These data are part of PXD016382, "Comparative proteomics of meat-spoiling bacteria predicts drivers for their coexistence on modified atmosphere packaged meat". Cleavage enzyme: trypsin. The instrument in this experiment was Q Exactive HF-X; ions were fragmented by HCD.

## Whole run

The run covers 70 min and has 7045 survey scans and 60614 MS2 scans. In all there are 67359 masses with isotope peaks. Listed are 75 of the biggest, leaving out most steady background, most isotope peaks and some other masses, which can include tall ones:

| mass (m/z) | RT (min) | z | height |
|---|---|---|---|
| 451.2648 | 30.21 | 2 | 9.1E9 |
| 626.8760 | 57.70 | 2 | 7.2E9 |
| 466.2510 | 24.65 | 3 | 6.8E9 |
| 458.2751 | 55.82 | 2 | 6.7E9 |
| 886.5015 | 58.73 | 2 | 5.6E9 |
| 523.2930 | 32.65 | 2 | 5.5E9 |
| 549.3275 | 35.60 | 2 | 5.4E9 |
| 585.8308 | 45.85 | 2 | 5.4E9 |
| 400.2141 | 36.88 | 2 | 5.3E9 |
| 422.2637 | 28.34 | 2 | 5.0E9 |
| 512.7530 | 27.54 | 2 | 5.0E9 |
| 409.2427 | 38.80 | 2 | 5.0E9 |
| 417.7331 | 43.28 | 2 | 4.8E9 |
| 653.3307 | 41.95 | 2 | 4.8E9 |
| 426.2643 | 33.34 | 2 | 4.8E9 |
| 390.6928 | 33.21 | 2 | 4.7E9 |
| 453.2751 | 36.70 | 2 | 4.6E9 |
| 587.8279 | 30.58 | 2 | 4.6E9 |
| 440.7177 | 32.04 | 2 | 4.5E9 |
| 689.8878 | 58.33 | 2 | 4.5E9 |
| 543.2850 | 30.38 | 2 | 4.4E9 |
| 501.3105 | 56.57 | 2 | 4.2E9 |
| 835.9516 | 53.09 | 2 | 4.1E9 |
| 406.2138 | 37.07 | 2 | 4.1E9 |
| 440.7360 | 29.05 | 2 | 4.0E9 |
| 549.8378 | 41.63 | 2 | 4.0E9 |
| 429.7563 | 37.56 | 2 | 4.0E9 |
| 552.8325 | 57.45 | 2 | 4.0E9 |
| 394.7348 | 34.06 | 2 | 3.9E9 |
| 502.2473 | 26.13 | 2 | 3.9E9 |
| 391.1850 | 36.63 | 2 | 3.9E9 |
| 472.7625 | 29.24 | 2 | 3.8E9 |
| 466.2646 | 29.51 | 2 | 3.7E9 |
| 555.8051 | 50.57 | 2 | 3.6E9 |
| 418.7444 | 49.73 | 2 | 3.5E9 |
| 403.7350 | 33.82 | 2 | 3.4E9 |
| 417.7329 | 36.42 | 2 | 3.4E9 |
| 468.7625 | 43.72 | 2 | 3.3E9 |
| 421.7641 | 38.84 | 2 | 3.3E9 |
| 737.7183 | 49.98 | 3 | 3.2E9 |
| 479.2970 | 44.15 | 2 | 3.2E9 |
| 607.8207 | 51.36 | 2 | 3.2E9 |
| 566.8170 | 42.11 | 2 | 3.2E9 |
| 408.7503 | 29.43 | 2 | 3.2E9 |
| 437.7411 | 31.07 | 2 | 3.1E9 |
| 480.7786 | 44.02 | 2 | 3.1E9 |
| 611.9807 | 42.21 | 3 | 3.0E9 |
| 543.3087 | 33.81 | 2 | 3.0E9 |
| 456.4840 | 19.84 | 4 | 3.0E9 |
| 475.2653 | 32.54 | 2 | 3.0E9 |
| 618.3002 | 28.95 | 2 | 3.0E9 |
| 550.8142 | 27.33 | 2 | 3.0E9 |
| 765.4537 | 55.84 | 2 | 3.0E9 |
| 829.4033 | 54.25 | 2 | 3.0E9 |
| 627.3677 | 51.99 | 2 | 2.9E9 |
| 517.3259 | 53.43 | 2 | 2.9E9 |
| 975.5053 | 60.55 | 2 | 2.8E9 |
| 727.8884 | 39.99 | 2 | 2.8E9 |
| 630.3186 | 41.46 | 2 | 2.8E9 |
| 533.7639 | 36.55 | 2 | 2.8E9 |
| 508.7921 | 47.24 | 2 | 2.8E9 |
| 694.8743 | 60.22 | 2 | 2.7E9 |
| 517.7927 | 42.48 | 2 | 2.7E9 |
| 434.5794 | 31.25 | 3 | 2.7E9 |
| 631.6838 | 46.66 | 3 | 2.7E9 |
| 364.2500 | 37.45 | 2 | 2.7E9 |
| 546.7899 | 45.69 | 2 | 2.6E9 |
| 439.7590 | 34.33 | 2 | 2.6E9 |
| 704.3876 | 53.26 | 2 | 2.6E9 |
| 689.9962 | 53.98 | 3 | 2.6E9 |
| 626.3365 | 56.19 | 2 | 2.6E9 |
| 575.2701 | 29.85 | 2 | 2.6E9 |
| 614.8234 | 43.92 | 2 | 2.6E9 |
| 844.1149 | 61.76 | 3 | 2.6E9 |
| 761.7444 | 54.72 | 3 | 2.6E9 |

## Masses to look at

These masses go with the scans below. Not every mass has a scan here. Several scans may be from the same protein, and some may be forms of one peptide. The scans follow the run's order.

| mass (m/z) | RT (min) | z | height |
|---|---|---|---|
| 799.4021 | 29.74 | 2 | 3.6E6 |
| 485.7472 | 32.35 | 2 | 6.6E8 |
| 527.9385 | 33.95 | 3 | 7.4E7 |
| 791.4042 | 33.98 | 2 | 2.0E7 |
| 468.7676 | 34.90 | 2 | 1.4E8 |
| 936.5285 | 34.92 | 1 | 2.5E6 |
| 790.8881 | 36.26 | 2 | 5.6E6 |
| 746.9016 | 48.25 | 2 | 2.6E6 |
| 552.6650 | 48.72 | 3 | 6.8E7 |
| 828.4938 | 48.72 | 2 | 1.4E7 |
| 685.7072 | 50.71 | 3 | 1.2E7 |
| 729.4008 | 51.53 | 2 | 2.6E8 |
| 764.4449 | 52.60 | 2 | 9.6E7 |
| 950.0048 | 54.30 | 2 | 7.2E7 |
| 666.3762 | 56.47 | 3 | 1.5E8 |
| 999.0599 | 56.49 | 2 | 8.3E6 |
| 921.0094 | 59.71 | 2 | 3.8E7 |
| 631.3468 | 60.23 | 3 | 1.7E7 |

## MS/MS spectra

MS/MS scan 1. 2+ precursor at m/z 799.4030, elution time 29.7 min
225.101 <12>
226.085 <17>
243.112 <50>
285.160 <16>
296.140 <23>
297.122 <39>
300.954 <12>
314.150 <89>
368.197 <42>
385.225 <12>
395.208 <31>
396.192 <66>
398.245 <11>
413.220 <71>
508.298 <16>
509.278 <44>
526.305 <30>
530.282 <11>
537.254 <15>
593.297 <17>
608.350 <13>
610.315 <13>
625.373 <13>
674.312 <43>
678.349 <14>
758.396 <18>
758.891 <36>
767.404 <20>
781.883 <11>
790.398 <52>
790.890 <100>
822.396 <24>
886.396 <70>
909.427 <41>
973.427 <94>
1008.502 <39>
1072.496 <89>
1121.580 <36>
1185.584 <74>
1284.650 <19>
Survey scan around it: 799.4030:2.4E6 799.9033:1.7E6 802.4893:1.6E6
Marked peaks:
  537.254 y5
  674.312 y6 +H
  886.396 y8 +PD
  973.427 y9 +S
  1072.496 y10 +V
  1185.584 y11 +I
  593.297 y11²⁺
  1284.650 y12 +V
  678.349 y13²⁺ +A
  243.112 b2 +QN
  314.150 b3 +A
  413.220 b4 +V
  526.305 b5 +I
  625.373 b6 +V
  610.315 y6-CH4SO
  822.396 y8-CH4SO
  909.427 y9-CH4SO
  1008.502 y10-CH4SO
  1121.580 y11-CH4SO
  225.101 b2-H2O
  226.085 b2-NH3
  296.140 b3-H2O
  297.122 b3-NH3
  395.208 b4-H2O
  396.192 b4-NH3
  508.298 b5-H2O
  509.278 b5-NH3
  608.350 b6-NH3
  385.225 a4
  767.404 precursor-CH4SO²⁺
  790.398 precursor-H2O²⁺
  790.890 precursor-NH3²⁺
  285.160 int(NAV)
  398.245 int(NAVI)
Candidate: QNAVIVSPDHGGM(ox)TR (0.99)

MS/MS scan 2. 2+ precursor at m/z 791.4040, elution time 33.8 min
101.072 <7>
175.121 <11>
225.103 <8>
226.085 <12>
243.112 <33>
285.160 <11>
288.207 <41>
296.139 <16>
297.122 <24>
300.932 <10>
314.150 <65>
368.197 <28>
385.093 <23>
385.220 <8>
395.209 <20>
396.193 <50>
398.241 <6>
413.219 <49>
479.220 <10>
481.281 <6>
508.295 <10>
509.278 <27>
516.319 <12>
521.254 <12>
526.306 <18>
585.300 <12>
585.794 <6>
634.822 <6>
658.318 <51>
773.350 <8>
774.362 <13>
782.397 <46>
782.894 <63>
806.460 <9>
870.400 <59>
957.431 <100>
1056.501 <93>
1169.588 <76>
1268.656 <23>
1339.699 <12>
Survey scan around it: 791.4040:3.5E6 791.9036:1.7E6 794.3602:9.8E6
Against scan 1, the neutral mass is about 16.00 Da lighter. Shared peaks include scan 1's b2, b3, b4 and b5. Moved by the same mass: that scan's y5 to 521.254, y6 to 658.318, y8 to 870.400, y9 to 957.431, y10 to 1056.501.
Marked peaks:
  175.121 y1 +R
  521.254 y5
  658.318 y6 +H
  773.350 y7 +D
  870.400 y8 +P
  957.431 y9 +S
  479.220 y9²⁺
  1056.501 y10 +V
  1169.588 y11 +I
  585.300 y11²⁺
  1268.656 y12 +V
  1339.699 y13 +A
  243.112 b2 +QN
  314.150 b3 +A
  413.219 b4 +V
  526.306 b5 +I
  225.103 b2-H2O
  226.085 b2-NH3
  296.139 b3-H2O
  297.122 b3-NH3
  395.209 b4-H2O
  396.193 b4-NH3
  508.295 b5-H2O
  509.278 b5-NH3
  101.072 a1
  782.397 precursor-H2O²⁺
  782.894 precursor-NH3²⁺
  285.160 int(NAV)
Candidate: QNAVIVSPDHGGMTR (0.99)

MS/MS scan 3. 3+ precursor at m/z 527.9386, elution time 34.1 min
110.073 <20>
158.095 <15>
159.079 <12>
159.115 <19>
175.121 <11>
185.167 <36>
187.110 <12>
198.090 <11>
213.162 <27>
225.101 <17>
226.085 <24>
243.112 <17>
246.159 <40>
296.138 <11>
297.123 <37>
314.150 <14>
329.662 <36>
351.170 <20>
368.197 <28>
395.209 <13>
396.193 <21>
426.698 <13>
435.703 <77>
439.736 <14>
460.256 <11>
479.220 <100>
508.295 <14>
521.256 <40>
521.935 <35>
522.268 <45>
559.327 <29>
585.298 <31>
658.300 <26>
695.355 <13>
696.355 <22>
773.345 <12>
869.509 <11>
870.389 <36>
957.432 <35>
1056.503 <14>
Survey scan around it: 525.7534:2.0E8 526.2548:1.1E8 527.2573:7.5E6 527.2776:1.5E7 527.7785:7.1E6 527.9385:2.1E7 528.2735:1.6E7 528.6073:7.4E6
The same neutral mass as scan 2, in a different charge state and at about the same time. Shared peaks include that scan's b3, y1, y5, y7, y9, y9²⁺, y10 and y11²⁺.
Marked peaks:
  175.121 y1 +R
  521.256 y5
  329.662 y6²⁺ +H
  773.345 y7 +D
  435.703 y8²⁺ +P
  957.432 y9 +S
  479.220 y9²⁺
  1056.503 y10 +V
  585.298 y11²⁺ +I
  243.112 b2 +QN
  314.150 b3 +A
  158.095 y1-NH3
  426.698 y8-H2O²⁺
  225.101 b2-H2O
  226.085 b2-NH3
  296.138 b3-H2O
  297.123 b3-NH3
  395.209 b4-H2O
  396.193 b4-NH3
  508.295 b5-H2O
  521.935 precursor-H2O³⁺
  522.268 precursor-NH3³⁺
  159.115 int(VS-CO)
  185.167 int(VI-CO)
  187.110 int(VS)
  213.162 int(VI)
  110.073 imm H
Candidate: QNAVIVSPDHGGMTR (0.99)

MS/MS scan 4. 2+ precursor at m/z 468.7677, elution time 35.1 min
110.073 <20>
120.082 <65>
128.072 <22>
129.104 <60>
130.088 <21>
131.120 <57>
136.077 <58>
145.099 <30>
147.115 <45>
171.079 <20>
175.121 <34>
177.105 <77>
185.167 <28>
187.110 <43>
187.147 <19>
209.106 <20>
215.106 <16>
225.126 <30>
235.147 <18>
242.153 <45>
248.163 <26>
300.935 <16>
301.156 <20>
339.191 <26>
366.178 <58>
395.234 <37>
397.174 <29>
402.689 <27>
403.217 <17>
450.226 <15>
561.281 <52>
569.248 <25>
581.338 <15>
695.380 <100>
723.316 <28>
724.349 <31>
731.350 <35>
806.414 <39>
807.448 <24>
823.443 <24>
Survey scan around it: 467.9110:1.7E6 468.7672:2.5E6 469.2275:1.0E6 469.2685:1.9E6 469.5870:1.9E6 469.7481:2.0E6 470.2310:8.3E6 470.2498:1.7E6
Marked peaks:
  147.115 y1 +K
  248.163 y2 +T
  395.234 y3 +F
  581.338 y5 +SV
  695.380 y6 +N
  823.443 y7 +Q
  242.153 b2 +LQ
  129.104 y1-H2O
  130.088 y1-NH3
  339.191 y6-H2O²⁺
  806.414 y7-NH3
  403.217 y7-H2O²⁺
  225.126 b2-NH3
  301.156 int(NSV)
  120.082 imm F
Candidate: LQNSVFTK (0.99)

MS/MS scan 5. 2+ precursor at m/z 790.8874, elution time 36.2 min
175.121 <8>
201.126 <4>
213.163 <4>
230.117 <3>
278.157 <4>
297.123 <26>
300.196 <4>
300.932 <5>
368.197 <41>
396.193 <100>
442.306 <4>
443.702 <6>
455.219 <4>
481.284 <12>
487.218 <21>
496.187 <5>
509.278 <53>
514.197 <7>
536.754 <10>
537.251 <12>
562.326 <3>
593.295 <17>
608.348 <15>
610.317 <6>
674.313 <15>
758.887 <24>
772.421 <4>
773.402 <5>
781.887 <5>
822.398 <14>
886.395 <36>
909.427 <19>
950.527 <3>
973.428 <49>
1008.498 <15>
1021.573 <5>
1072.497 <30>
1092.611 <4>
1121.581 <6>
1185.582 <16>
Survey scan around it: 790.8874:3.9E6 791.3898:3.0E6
Relative to scan 1, the neutral mass is about 17.03 Da lighter. Shared peaks include that scan's y5, y6, y8, y9, y10, y11 and y11²⁺. Moved by the same mass: scan 1's b3 to 297.123, b4 to 396.193, b5 to 509.278, b6 to 608.348.
Marked peaks:
  175.121 y1 +R
  537.251 y5
  674.313 y6 +H
  886.395 y8 +PD
  443.702 y8²⁺
  973.428 y9 +S
  487.218 y9²⁺
  1072.497 y10 +V
  536.754 y10²⁺
  1185.582 y11 +I
  593.295 y11²⁺
  297.123 b3 +(pyro)-QNA
  396.193 b4 +V
  509.278 b5 +I
  608.348 b6 +V
  610.317 y6-CH4SO
  822.398 y8-CH4SO
  909.427 y9-CH4SO
  455.219 y9-CH4SO²⁺
  1008.498 y10-CH4SO
  1121.581 y11-CH4SO
  368.197 a4
  481.284 a5
  758.887 precursor-CH4SO²⁺
  781.887 precursor-H2O²⁺
  213.163 int(VI)
  300.196 int(IVS)
Candidate: (pyro)-QNAVIVSPDHGGM(ox)TR (0.99)

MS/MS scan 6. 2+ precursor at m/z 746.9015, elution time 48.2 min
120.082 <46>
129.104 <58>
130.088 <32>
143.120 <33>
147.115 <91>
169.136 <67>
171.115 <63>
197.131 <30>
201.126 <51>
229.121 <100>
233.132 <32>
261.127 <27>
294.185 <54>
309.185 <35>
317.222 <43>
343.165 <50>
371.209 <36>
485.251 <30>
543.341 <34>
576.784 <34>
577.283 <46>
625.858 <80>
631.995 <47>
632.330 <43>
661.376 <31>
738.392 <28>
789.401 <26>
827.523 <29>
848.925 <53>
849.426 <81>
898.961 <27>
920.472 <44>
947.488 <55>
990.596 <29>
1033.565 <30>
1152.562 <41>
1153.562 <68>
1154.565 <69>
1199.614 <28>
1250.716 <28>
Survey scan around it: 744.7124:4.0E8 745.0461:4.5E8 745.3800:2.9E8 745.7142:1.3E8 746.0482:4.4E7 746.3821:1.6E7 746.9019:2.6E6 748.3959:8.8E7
Marked peaks:
  147.115 y1 +K
  294.185 y2 +F
  371.209 b3 +RVN(deam)
  485.251 b4 +N
  1199.614 b11
  129.104 y1-H2O
  130.088 y1-NH3
  738.392 precursor-NH3²⁺
  120.082 imm F
Candidate: RVN(deam)NNEAISSLFK (0.75); else other (0.25)

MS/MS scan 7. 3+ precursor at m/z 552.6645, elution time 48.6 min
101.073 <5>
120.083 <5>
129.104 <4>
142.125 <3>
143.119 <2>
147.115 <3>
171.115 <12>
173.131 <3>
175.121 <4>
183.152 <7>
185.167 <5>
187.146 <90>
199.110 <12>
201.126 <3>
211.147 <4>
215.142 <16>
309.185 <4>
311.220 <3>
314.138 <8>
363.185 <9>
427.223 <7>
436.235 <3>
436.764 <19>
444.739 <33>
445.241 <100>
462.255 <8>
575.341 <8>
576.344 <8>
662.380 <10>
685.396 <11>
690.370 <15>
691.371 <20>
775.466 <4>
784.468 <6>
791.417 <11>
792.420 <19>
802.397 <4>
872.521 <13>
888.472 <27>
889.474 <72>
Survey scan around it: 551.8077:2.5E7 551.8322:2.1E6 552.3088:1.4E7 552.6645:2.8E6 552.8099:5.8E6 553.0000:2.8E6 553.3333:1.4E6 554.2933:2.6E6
Marked peaks:
  147.115 y1 +K
  662.380 y6
  775.466 y7 +L
  872.521 y8 +P
  436.764 y8²⁺
  685.396 b7
  784.468 b8 +V
  129.104 y1-H2O
  215.142 y4-NH3²⁺
Candidate: KIAESVGVPLSEISVK (0.90)
Likely also present: TIPTDLVGMR (2+, m/z 551.81): y1 175.121, y3 363.185, y4 462.255, y5 575.341, y6 690.370, y7 791.417, y8 888.472

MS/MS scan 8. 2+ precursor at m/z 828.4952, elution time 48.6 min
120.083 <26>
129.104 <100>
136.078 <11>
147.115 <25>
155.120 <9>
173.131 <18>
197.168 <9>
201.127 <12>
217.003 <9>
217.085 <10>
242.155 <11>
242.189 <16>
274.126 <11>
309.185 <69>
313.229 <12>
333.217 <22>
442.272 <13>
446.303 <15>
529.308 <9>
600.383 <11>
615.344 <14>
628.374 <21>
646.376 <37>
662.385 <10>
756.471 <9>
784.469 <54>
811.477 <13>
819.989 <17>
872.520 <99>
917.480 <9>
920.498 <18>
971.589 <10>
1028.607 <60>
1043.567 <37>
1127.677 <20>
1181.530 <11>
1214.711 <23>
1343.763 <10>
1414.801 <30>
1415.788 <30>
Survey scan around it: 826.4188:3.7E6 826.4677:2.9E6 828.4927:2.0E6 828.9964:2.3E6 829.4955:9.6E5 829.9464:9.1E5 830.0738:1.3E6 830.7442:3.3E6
Same neutral mass as scan 7, in a different charge state and at about the same time. Shared peaks include scan 7's b8, y1 and y8.
Marked peaks:
  147.115 y1 +K
  333.217 y3 +SV
  446.303 y4 +I
  872.520 y8
  971.589 y9 +V
  1028.607 y10 +G
  1127.677 y11 +V
  1214.711 y12 +S
  1343.763 y13 +E
  1414.801 y14 +A
  242.189 b2 +KI
  313.229 b3 +A
  442.272 b4 +E
  529.308 b5 +S
  628.374 b6 +V
  784.469 b8 +GV
  662.385 b13²⁺
  129.104 y1-H2O
  600.383 a6
  756.471 a8
  819.989 precursor-NH3²⁺
  173.131 int(LS-CO)
  201.127 int(LS)
  217.085 int(ES)
Candidate: KIAESVGVPLSEISVK (0.99)

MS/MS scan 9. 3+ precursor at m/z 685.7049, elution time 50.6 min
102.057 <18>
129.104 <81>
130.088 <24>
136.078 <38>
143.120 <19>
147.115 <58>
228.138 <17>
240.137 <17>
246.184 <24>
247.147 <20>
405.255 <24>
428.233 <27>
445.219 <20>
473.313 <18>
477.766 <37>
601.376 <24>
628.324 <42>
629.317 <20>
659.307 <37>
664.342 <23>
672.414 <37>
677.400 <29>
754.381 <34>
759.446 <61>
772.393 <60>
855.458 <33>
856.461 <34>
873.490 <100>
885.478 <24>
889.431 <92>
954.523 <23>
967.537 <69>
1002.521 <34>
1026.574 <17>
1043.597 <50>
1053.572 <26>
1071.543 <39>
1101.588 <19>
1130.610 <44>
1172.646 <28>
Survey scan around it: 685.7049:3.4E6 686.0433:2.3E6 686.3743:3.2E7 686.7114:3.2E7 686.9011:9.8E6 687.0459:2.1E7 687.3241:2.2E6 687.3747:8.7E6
Marked peaks:
  629.317 y5
  889.431 y7 +PY
  445.219 y7²⁺
  1002.521 y8 +L
  1101.588 y9 +V
  628.324 b6
  855.458 b8 +IN
  428.233 b8²⁺
  954.523 b9 +V
  477.766 b9²⁺
  136.078 imm Y
  856.461 b8+i
Candidate: RASANQINVVLPYYGYAR (0.90)

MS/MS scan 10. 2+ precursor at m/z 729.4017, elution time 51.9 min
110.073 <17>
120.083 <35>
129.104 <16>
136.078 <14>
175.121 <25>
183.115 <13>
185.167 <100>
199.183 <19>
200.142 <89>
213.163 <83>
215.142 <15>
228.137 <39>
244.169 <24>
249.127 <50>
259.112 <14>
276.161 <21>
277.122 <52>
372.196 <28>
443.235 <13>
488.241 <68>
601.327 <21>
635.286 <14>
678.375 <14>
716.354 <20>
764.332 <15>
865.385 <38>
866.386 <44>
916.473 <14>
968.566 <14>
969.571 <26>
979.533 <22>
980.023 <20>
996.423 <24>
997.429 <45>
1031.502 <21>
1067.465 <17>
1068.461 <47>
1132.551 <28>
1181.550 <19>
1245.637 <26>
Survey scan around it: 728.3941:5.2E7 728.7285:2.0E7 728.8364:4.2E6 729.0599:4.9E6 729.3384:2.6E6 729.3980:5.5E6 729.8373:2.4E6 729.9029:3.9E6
Marked peaks:
  276.161 y2 +EK
  488.241 y4 +PD
  601.327 y5 +L
  716.354 y6 +D
  916.473 y8 +SI
  1031.502 y9 +D
  1132.551 y10 +T
  1245.637 y11 +L
  213.163 b2 +VI
  129.104 y1-H2O
  185.167 a2
Candidate: VILTDSIDLPDEK (0.99)
Likely also present: EFLAMTEEMAER (2+, m/z 728.84): y1 175.121, b2 277.122, y5 635.286, y6 764.332, y7 865.385, y8 996.423, y9 1067.465

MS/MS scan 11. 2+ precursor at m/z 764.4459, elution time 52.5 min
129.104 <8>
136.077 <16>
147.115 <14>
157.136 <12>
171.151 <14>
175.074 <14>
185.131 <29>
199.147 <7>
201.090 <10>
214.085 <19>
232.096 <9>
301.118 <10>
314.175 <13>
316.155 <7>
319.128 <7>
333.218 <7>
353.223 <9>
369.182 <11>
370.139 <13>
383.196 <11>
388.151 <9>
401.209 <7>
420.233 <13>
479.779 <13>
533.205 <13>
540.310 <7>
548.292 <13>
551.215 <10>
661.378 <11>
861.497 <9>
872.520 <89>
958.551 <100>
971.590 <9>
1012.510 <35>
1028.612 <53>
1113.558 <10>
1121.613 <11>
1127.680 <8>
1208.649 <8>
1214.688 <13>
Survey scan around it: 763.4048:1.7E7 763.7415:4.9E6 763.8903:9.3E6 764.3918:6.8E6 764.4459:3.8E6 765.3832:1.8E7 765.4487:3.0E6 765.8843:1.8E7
Against scan 8, this peptide measures about 128.10 Da lighter. Shared peaks include scan 8's y1, y3, y8, y9, y10 and y11. Shifted by that mass: scan 8's b3 to 185.131 (b2 here), b4 to 314.175 (b3 here), b5 to 401.209 (b4 here).
Marked peaks:
  147.115 y1 +K
  333.218 y3 +SV
  872.520 y8
  971.590 y9 +V
  1028.612 y10 +G
  1127.680 y11 +V
  185.131 b2 +IA
  314.175 b3 +E
  401.209 b4 +S
  129.104 y1-H2O
  383.196 b4-H2O
  157.136 a2
  316.155 int(ESV)
  353.223 int(VGVP)
  540.310 int(PLSEI)
Candidate: IAESVGVPLSEISVK (0.99)

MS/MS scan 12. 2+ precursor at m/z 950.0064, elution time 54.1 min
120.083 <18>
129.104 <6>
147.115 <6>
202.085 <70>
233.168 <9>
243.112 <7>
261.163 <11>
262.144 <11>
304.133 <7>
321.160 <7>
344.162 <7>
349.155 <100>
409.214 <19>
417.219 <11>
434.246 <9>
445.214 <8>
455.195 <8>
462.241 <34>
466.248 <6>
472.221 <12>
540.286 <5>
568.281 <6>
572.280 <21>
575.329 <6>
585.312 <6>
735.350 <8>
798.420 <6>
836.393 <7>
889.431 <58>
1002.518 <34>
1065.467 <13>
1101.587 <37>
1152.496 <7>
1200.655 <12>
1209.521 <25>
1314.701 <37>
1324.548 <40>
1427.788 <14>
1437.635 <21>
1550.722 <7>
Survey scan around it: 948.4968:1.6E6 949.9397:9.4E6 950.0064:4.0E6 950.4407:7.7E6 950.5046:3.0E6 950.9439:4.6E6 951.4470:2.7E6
Against scan 9, the neutral mass is about 156.09 Da lighter. Shared peaks include scan 9's y7, y8 and y9. Moved by the same mass: that scan's b6 to 472.221 (b5 here), b9 to 798.420 (b8 here).
Marked peaks:
  466.248 y4
  889.431 y7 +PYY
  1002.518 y8 +L
  1101.587 y9 +V
  1200.655 y10 +V
  1314.701 y11 +N
  1427.788 y12 +I
  344.162 b4
  472.221 b5 +Q
  585.312 b6 +I
  798.420 b8 +NV
  455.195 b5-NH3
  568.281 b6-NH3
Candidate: ASANQINVVLPYYGYAR (0.99)

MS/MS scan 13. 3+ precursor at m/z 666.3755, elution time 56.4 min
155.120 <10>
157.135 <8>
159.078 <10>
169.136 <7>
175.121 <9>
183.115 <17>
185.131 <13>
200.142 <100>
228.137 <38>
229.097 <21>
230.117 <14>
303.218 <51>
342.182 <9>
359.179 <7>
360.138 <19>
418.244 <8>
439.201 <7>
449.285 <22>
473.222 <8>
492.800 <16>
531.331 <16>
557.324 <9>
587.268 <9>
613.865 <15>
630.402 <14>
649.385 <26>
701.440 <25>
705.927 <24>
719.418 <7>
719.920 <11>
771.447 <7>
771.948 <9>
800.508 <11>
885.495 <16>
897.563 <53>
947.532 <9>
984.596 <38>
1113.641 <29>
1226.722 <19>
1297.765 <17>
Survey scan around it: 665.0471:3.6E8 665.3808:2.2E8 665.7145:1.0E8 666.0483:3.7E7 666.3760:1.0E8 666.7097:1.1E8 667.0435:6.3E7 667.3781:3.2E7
Marked peaks:
  175.121 y1 +R
  303.218 y2 +K
  418.244 y3 +D
  531.331 y4 +I
  630.402 y5 +V
  701.440 y6 +A
  800.508 y7 +V
  897.563 y8 +P
  449.285 y8²⁺
  984.596 y9 +S
  492.800 y9²⁺
  1113.641 y10 +E
  557.324 y10²⁺
  1226.722 y11 +L
  613.865 y11²⁺
  1297.765 y12 +A
  649.385 y12²⁺
  705.927 y13²⁺ +L
  771.447 y14²⁺ +M
  885.495 y16²⁺ +NN
  228.137 b2 +NL
  342.182 b3 +N
  587.268 b5 +NM
  439.201 b4-NH3
  200.142 a2
  157.135 int(LA-CO)
  185.131 int(LA)
  229.097 int(NN)
  359.179 int(NML)
  360.138 int(NNM)
  473.222 int(LNNM)
  771.948 y14²⁺+i
Candidate: NLNNMLALESPVAVIDKR (0.99)

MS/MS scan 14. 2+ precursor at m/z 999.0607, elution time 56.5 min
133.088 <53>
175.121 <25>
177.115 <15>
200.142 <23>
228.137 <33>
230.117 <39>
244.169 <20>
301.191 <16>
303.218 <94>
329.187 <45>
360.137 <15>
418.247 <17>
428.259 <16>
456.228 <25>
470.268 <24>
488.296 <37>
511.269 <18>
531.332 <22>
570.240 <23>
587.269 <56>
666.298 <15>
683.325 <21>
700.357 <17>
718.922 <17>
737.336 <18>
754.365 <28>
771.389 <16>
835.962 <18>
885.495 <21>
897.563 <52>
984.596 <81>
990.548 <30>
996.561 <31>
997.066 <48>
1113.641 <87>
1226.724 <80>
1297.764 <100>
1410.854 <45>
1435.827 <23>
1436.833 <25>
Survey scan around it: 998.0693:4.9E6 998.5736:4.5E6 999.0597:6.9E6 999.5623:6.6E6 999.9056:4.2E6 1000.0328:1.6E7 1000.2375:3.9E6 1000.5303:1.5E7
Same neutral mass as scan 13, at another charge and at about the same time. Shared peaks include that scan's y3, y4, y8, y9, y10, y11, y12 and y16²⁺.
Marked peaks:
  175.121 y1 +R
  303.218 y2 +K
  418.247 y3 +D
  531.332 y4 +I
  897.563 y8
  984.596 y9 +S
  1113.641 y10 +E
  1226.724 y11 +L
  1297.764 y12 +A
  1410.854 y13 +L
  885.495 y16²⁺ +NNM
  228.137 b2 +NL
  456.228 b4 +NN
  587.269 b5 +M
  700.357 b6 +L
  771.389 b7 +A
  570.240 b5-NH3
  683.325 b6-NH3
  754.365 b7-NH3
  200.142 a2
  990.548 precursor-NH3²⁺
  360.137 int(NNM)
Candidate: NLNNMLALESPVAVIDKR (0.99)

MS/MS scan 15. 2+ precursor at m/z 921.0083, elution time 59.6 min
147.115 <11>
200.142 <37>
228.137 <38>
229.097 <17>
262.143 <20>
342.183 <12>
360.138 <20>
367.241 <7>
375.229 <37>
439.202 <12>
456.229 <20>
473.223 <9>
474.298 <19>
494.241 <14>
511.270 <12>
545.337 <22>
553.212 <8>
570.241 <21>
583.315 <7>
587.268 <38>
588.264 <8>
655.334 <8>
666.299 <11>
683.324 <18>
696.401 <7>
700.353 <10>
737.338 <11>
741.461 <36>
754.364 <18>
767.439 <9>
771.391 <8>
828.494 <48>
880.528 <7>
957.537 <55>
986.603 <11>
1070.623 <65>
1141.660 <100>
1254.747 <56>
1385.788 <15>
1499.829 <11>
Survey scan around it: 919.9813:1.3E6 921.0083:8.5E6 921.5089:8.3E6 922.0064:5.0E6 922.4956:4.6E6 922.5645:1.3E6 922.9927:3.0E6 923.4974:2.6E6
Compared with scan 13, this peptide measures about 156.10 Da lighter. Recurring here: that scan's b2, b3 and b5. Shifted by that mass: scan 13's y2 to 147.115 (y1 here), y3 to 262.143 (y2 here), y4 to 375.229 (y3 here), y5 to 474.298 (y4 here), y6 to 545.337 (y5 here).
Marked peaks:
  147.115 y1 +K
  262.143 y2 +D
  375.229 y3 +I
  474.298 y4 +V
  545.337 y5 +A
  741.461 y7 +PV
  828.494 y8 +S
  957.537 y9 +E
  1070.623 y10 +L
  1141.660 y11 +A
  1254.747 y12 +L
  1385.788 y13 +M
  1499.829 y14 +N
  228.137 b2 +NL
  342.183 b3 +N
  456.229 b4 +N
  587.268 b5 +M
  700.353 b6 +L
  771.391 b7 +A
  439.202 b4-NH3
  570.241 b5-NH3
  683.324 b6-NH3
  754.364 b7-NH3
  200.142 a2
  229.097 int(NN)
  360.138 int(NNM)
  367.241 int(PVAV)
  473.223 int(LNNM)
Candidate: NLNNMLALESPVAVIDK (0.99)

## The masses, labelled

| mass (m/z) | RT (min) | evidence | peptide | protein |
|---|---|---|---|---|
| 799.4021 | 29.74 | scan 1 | QNAVIVSPDHGGM(ox)TR | prs |
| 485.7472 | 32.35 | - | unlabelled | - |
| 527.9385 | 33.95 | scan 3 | QNAVIVSPDHGGMTR | prs |
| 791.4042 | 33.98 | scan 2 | QNAVIVSPDHGGMTR | prs |
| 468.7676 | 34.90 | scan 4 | LQNSVFTK | prs |
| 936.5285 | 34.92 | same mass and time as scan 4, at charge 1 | LQNSVFTK | prs |
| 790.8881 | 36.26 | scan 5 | (pyro)-QNAVIVSPDHGGM(ox)TR | prs |
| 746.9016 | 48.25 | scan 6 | RVN(deam)NNEAISSLFK (uncertain) | prs, if the peptide is right |
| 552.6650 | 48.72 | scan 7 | KIAESVGVPLSEISVK | prs |
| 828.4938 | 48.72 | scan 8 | KIAESVGVPLSEISVK | prs |
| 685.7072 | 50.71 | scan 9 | RASANQINVVLPYYGYAR | prs |
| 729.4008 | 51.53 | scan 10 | VILTDSIDLPDEK | prs |
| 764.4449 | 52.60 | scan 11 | IAESVGVPLSEISVK | prs |
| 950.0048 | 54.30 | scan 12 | ASANQINVVLPYYGYAR | prs |
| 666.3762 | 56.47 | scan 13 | NLNNMLALESPVAVIDKR | prs |
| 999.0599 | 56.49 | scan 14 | NLNNMLALESPVAVIDKR | prs |
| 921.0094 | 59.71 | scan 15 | NLNNMLALESPVAVIDK | prs |
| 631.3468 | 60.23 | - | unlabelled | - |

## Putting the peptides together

- Scans 1, 2, 3, 4, 5, 7, 8, 9, 10, 11, 12, 13, 14 and 15: 9 peptides of Ribose-phosphate pyrophosphokinase (prs, A0A9Q3XSF8). These scans cover residues 20-35, 81-98, 166-180, 183-200 and 266-286 of its 326 residues. Scan 6 may belong here too.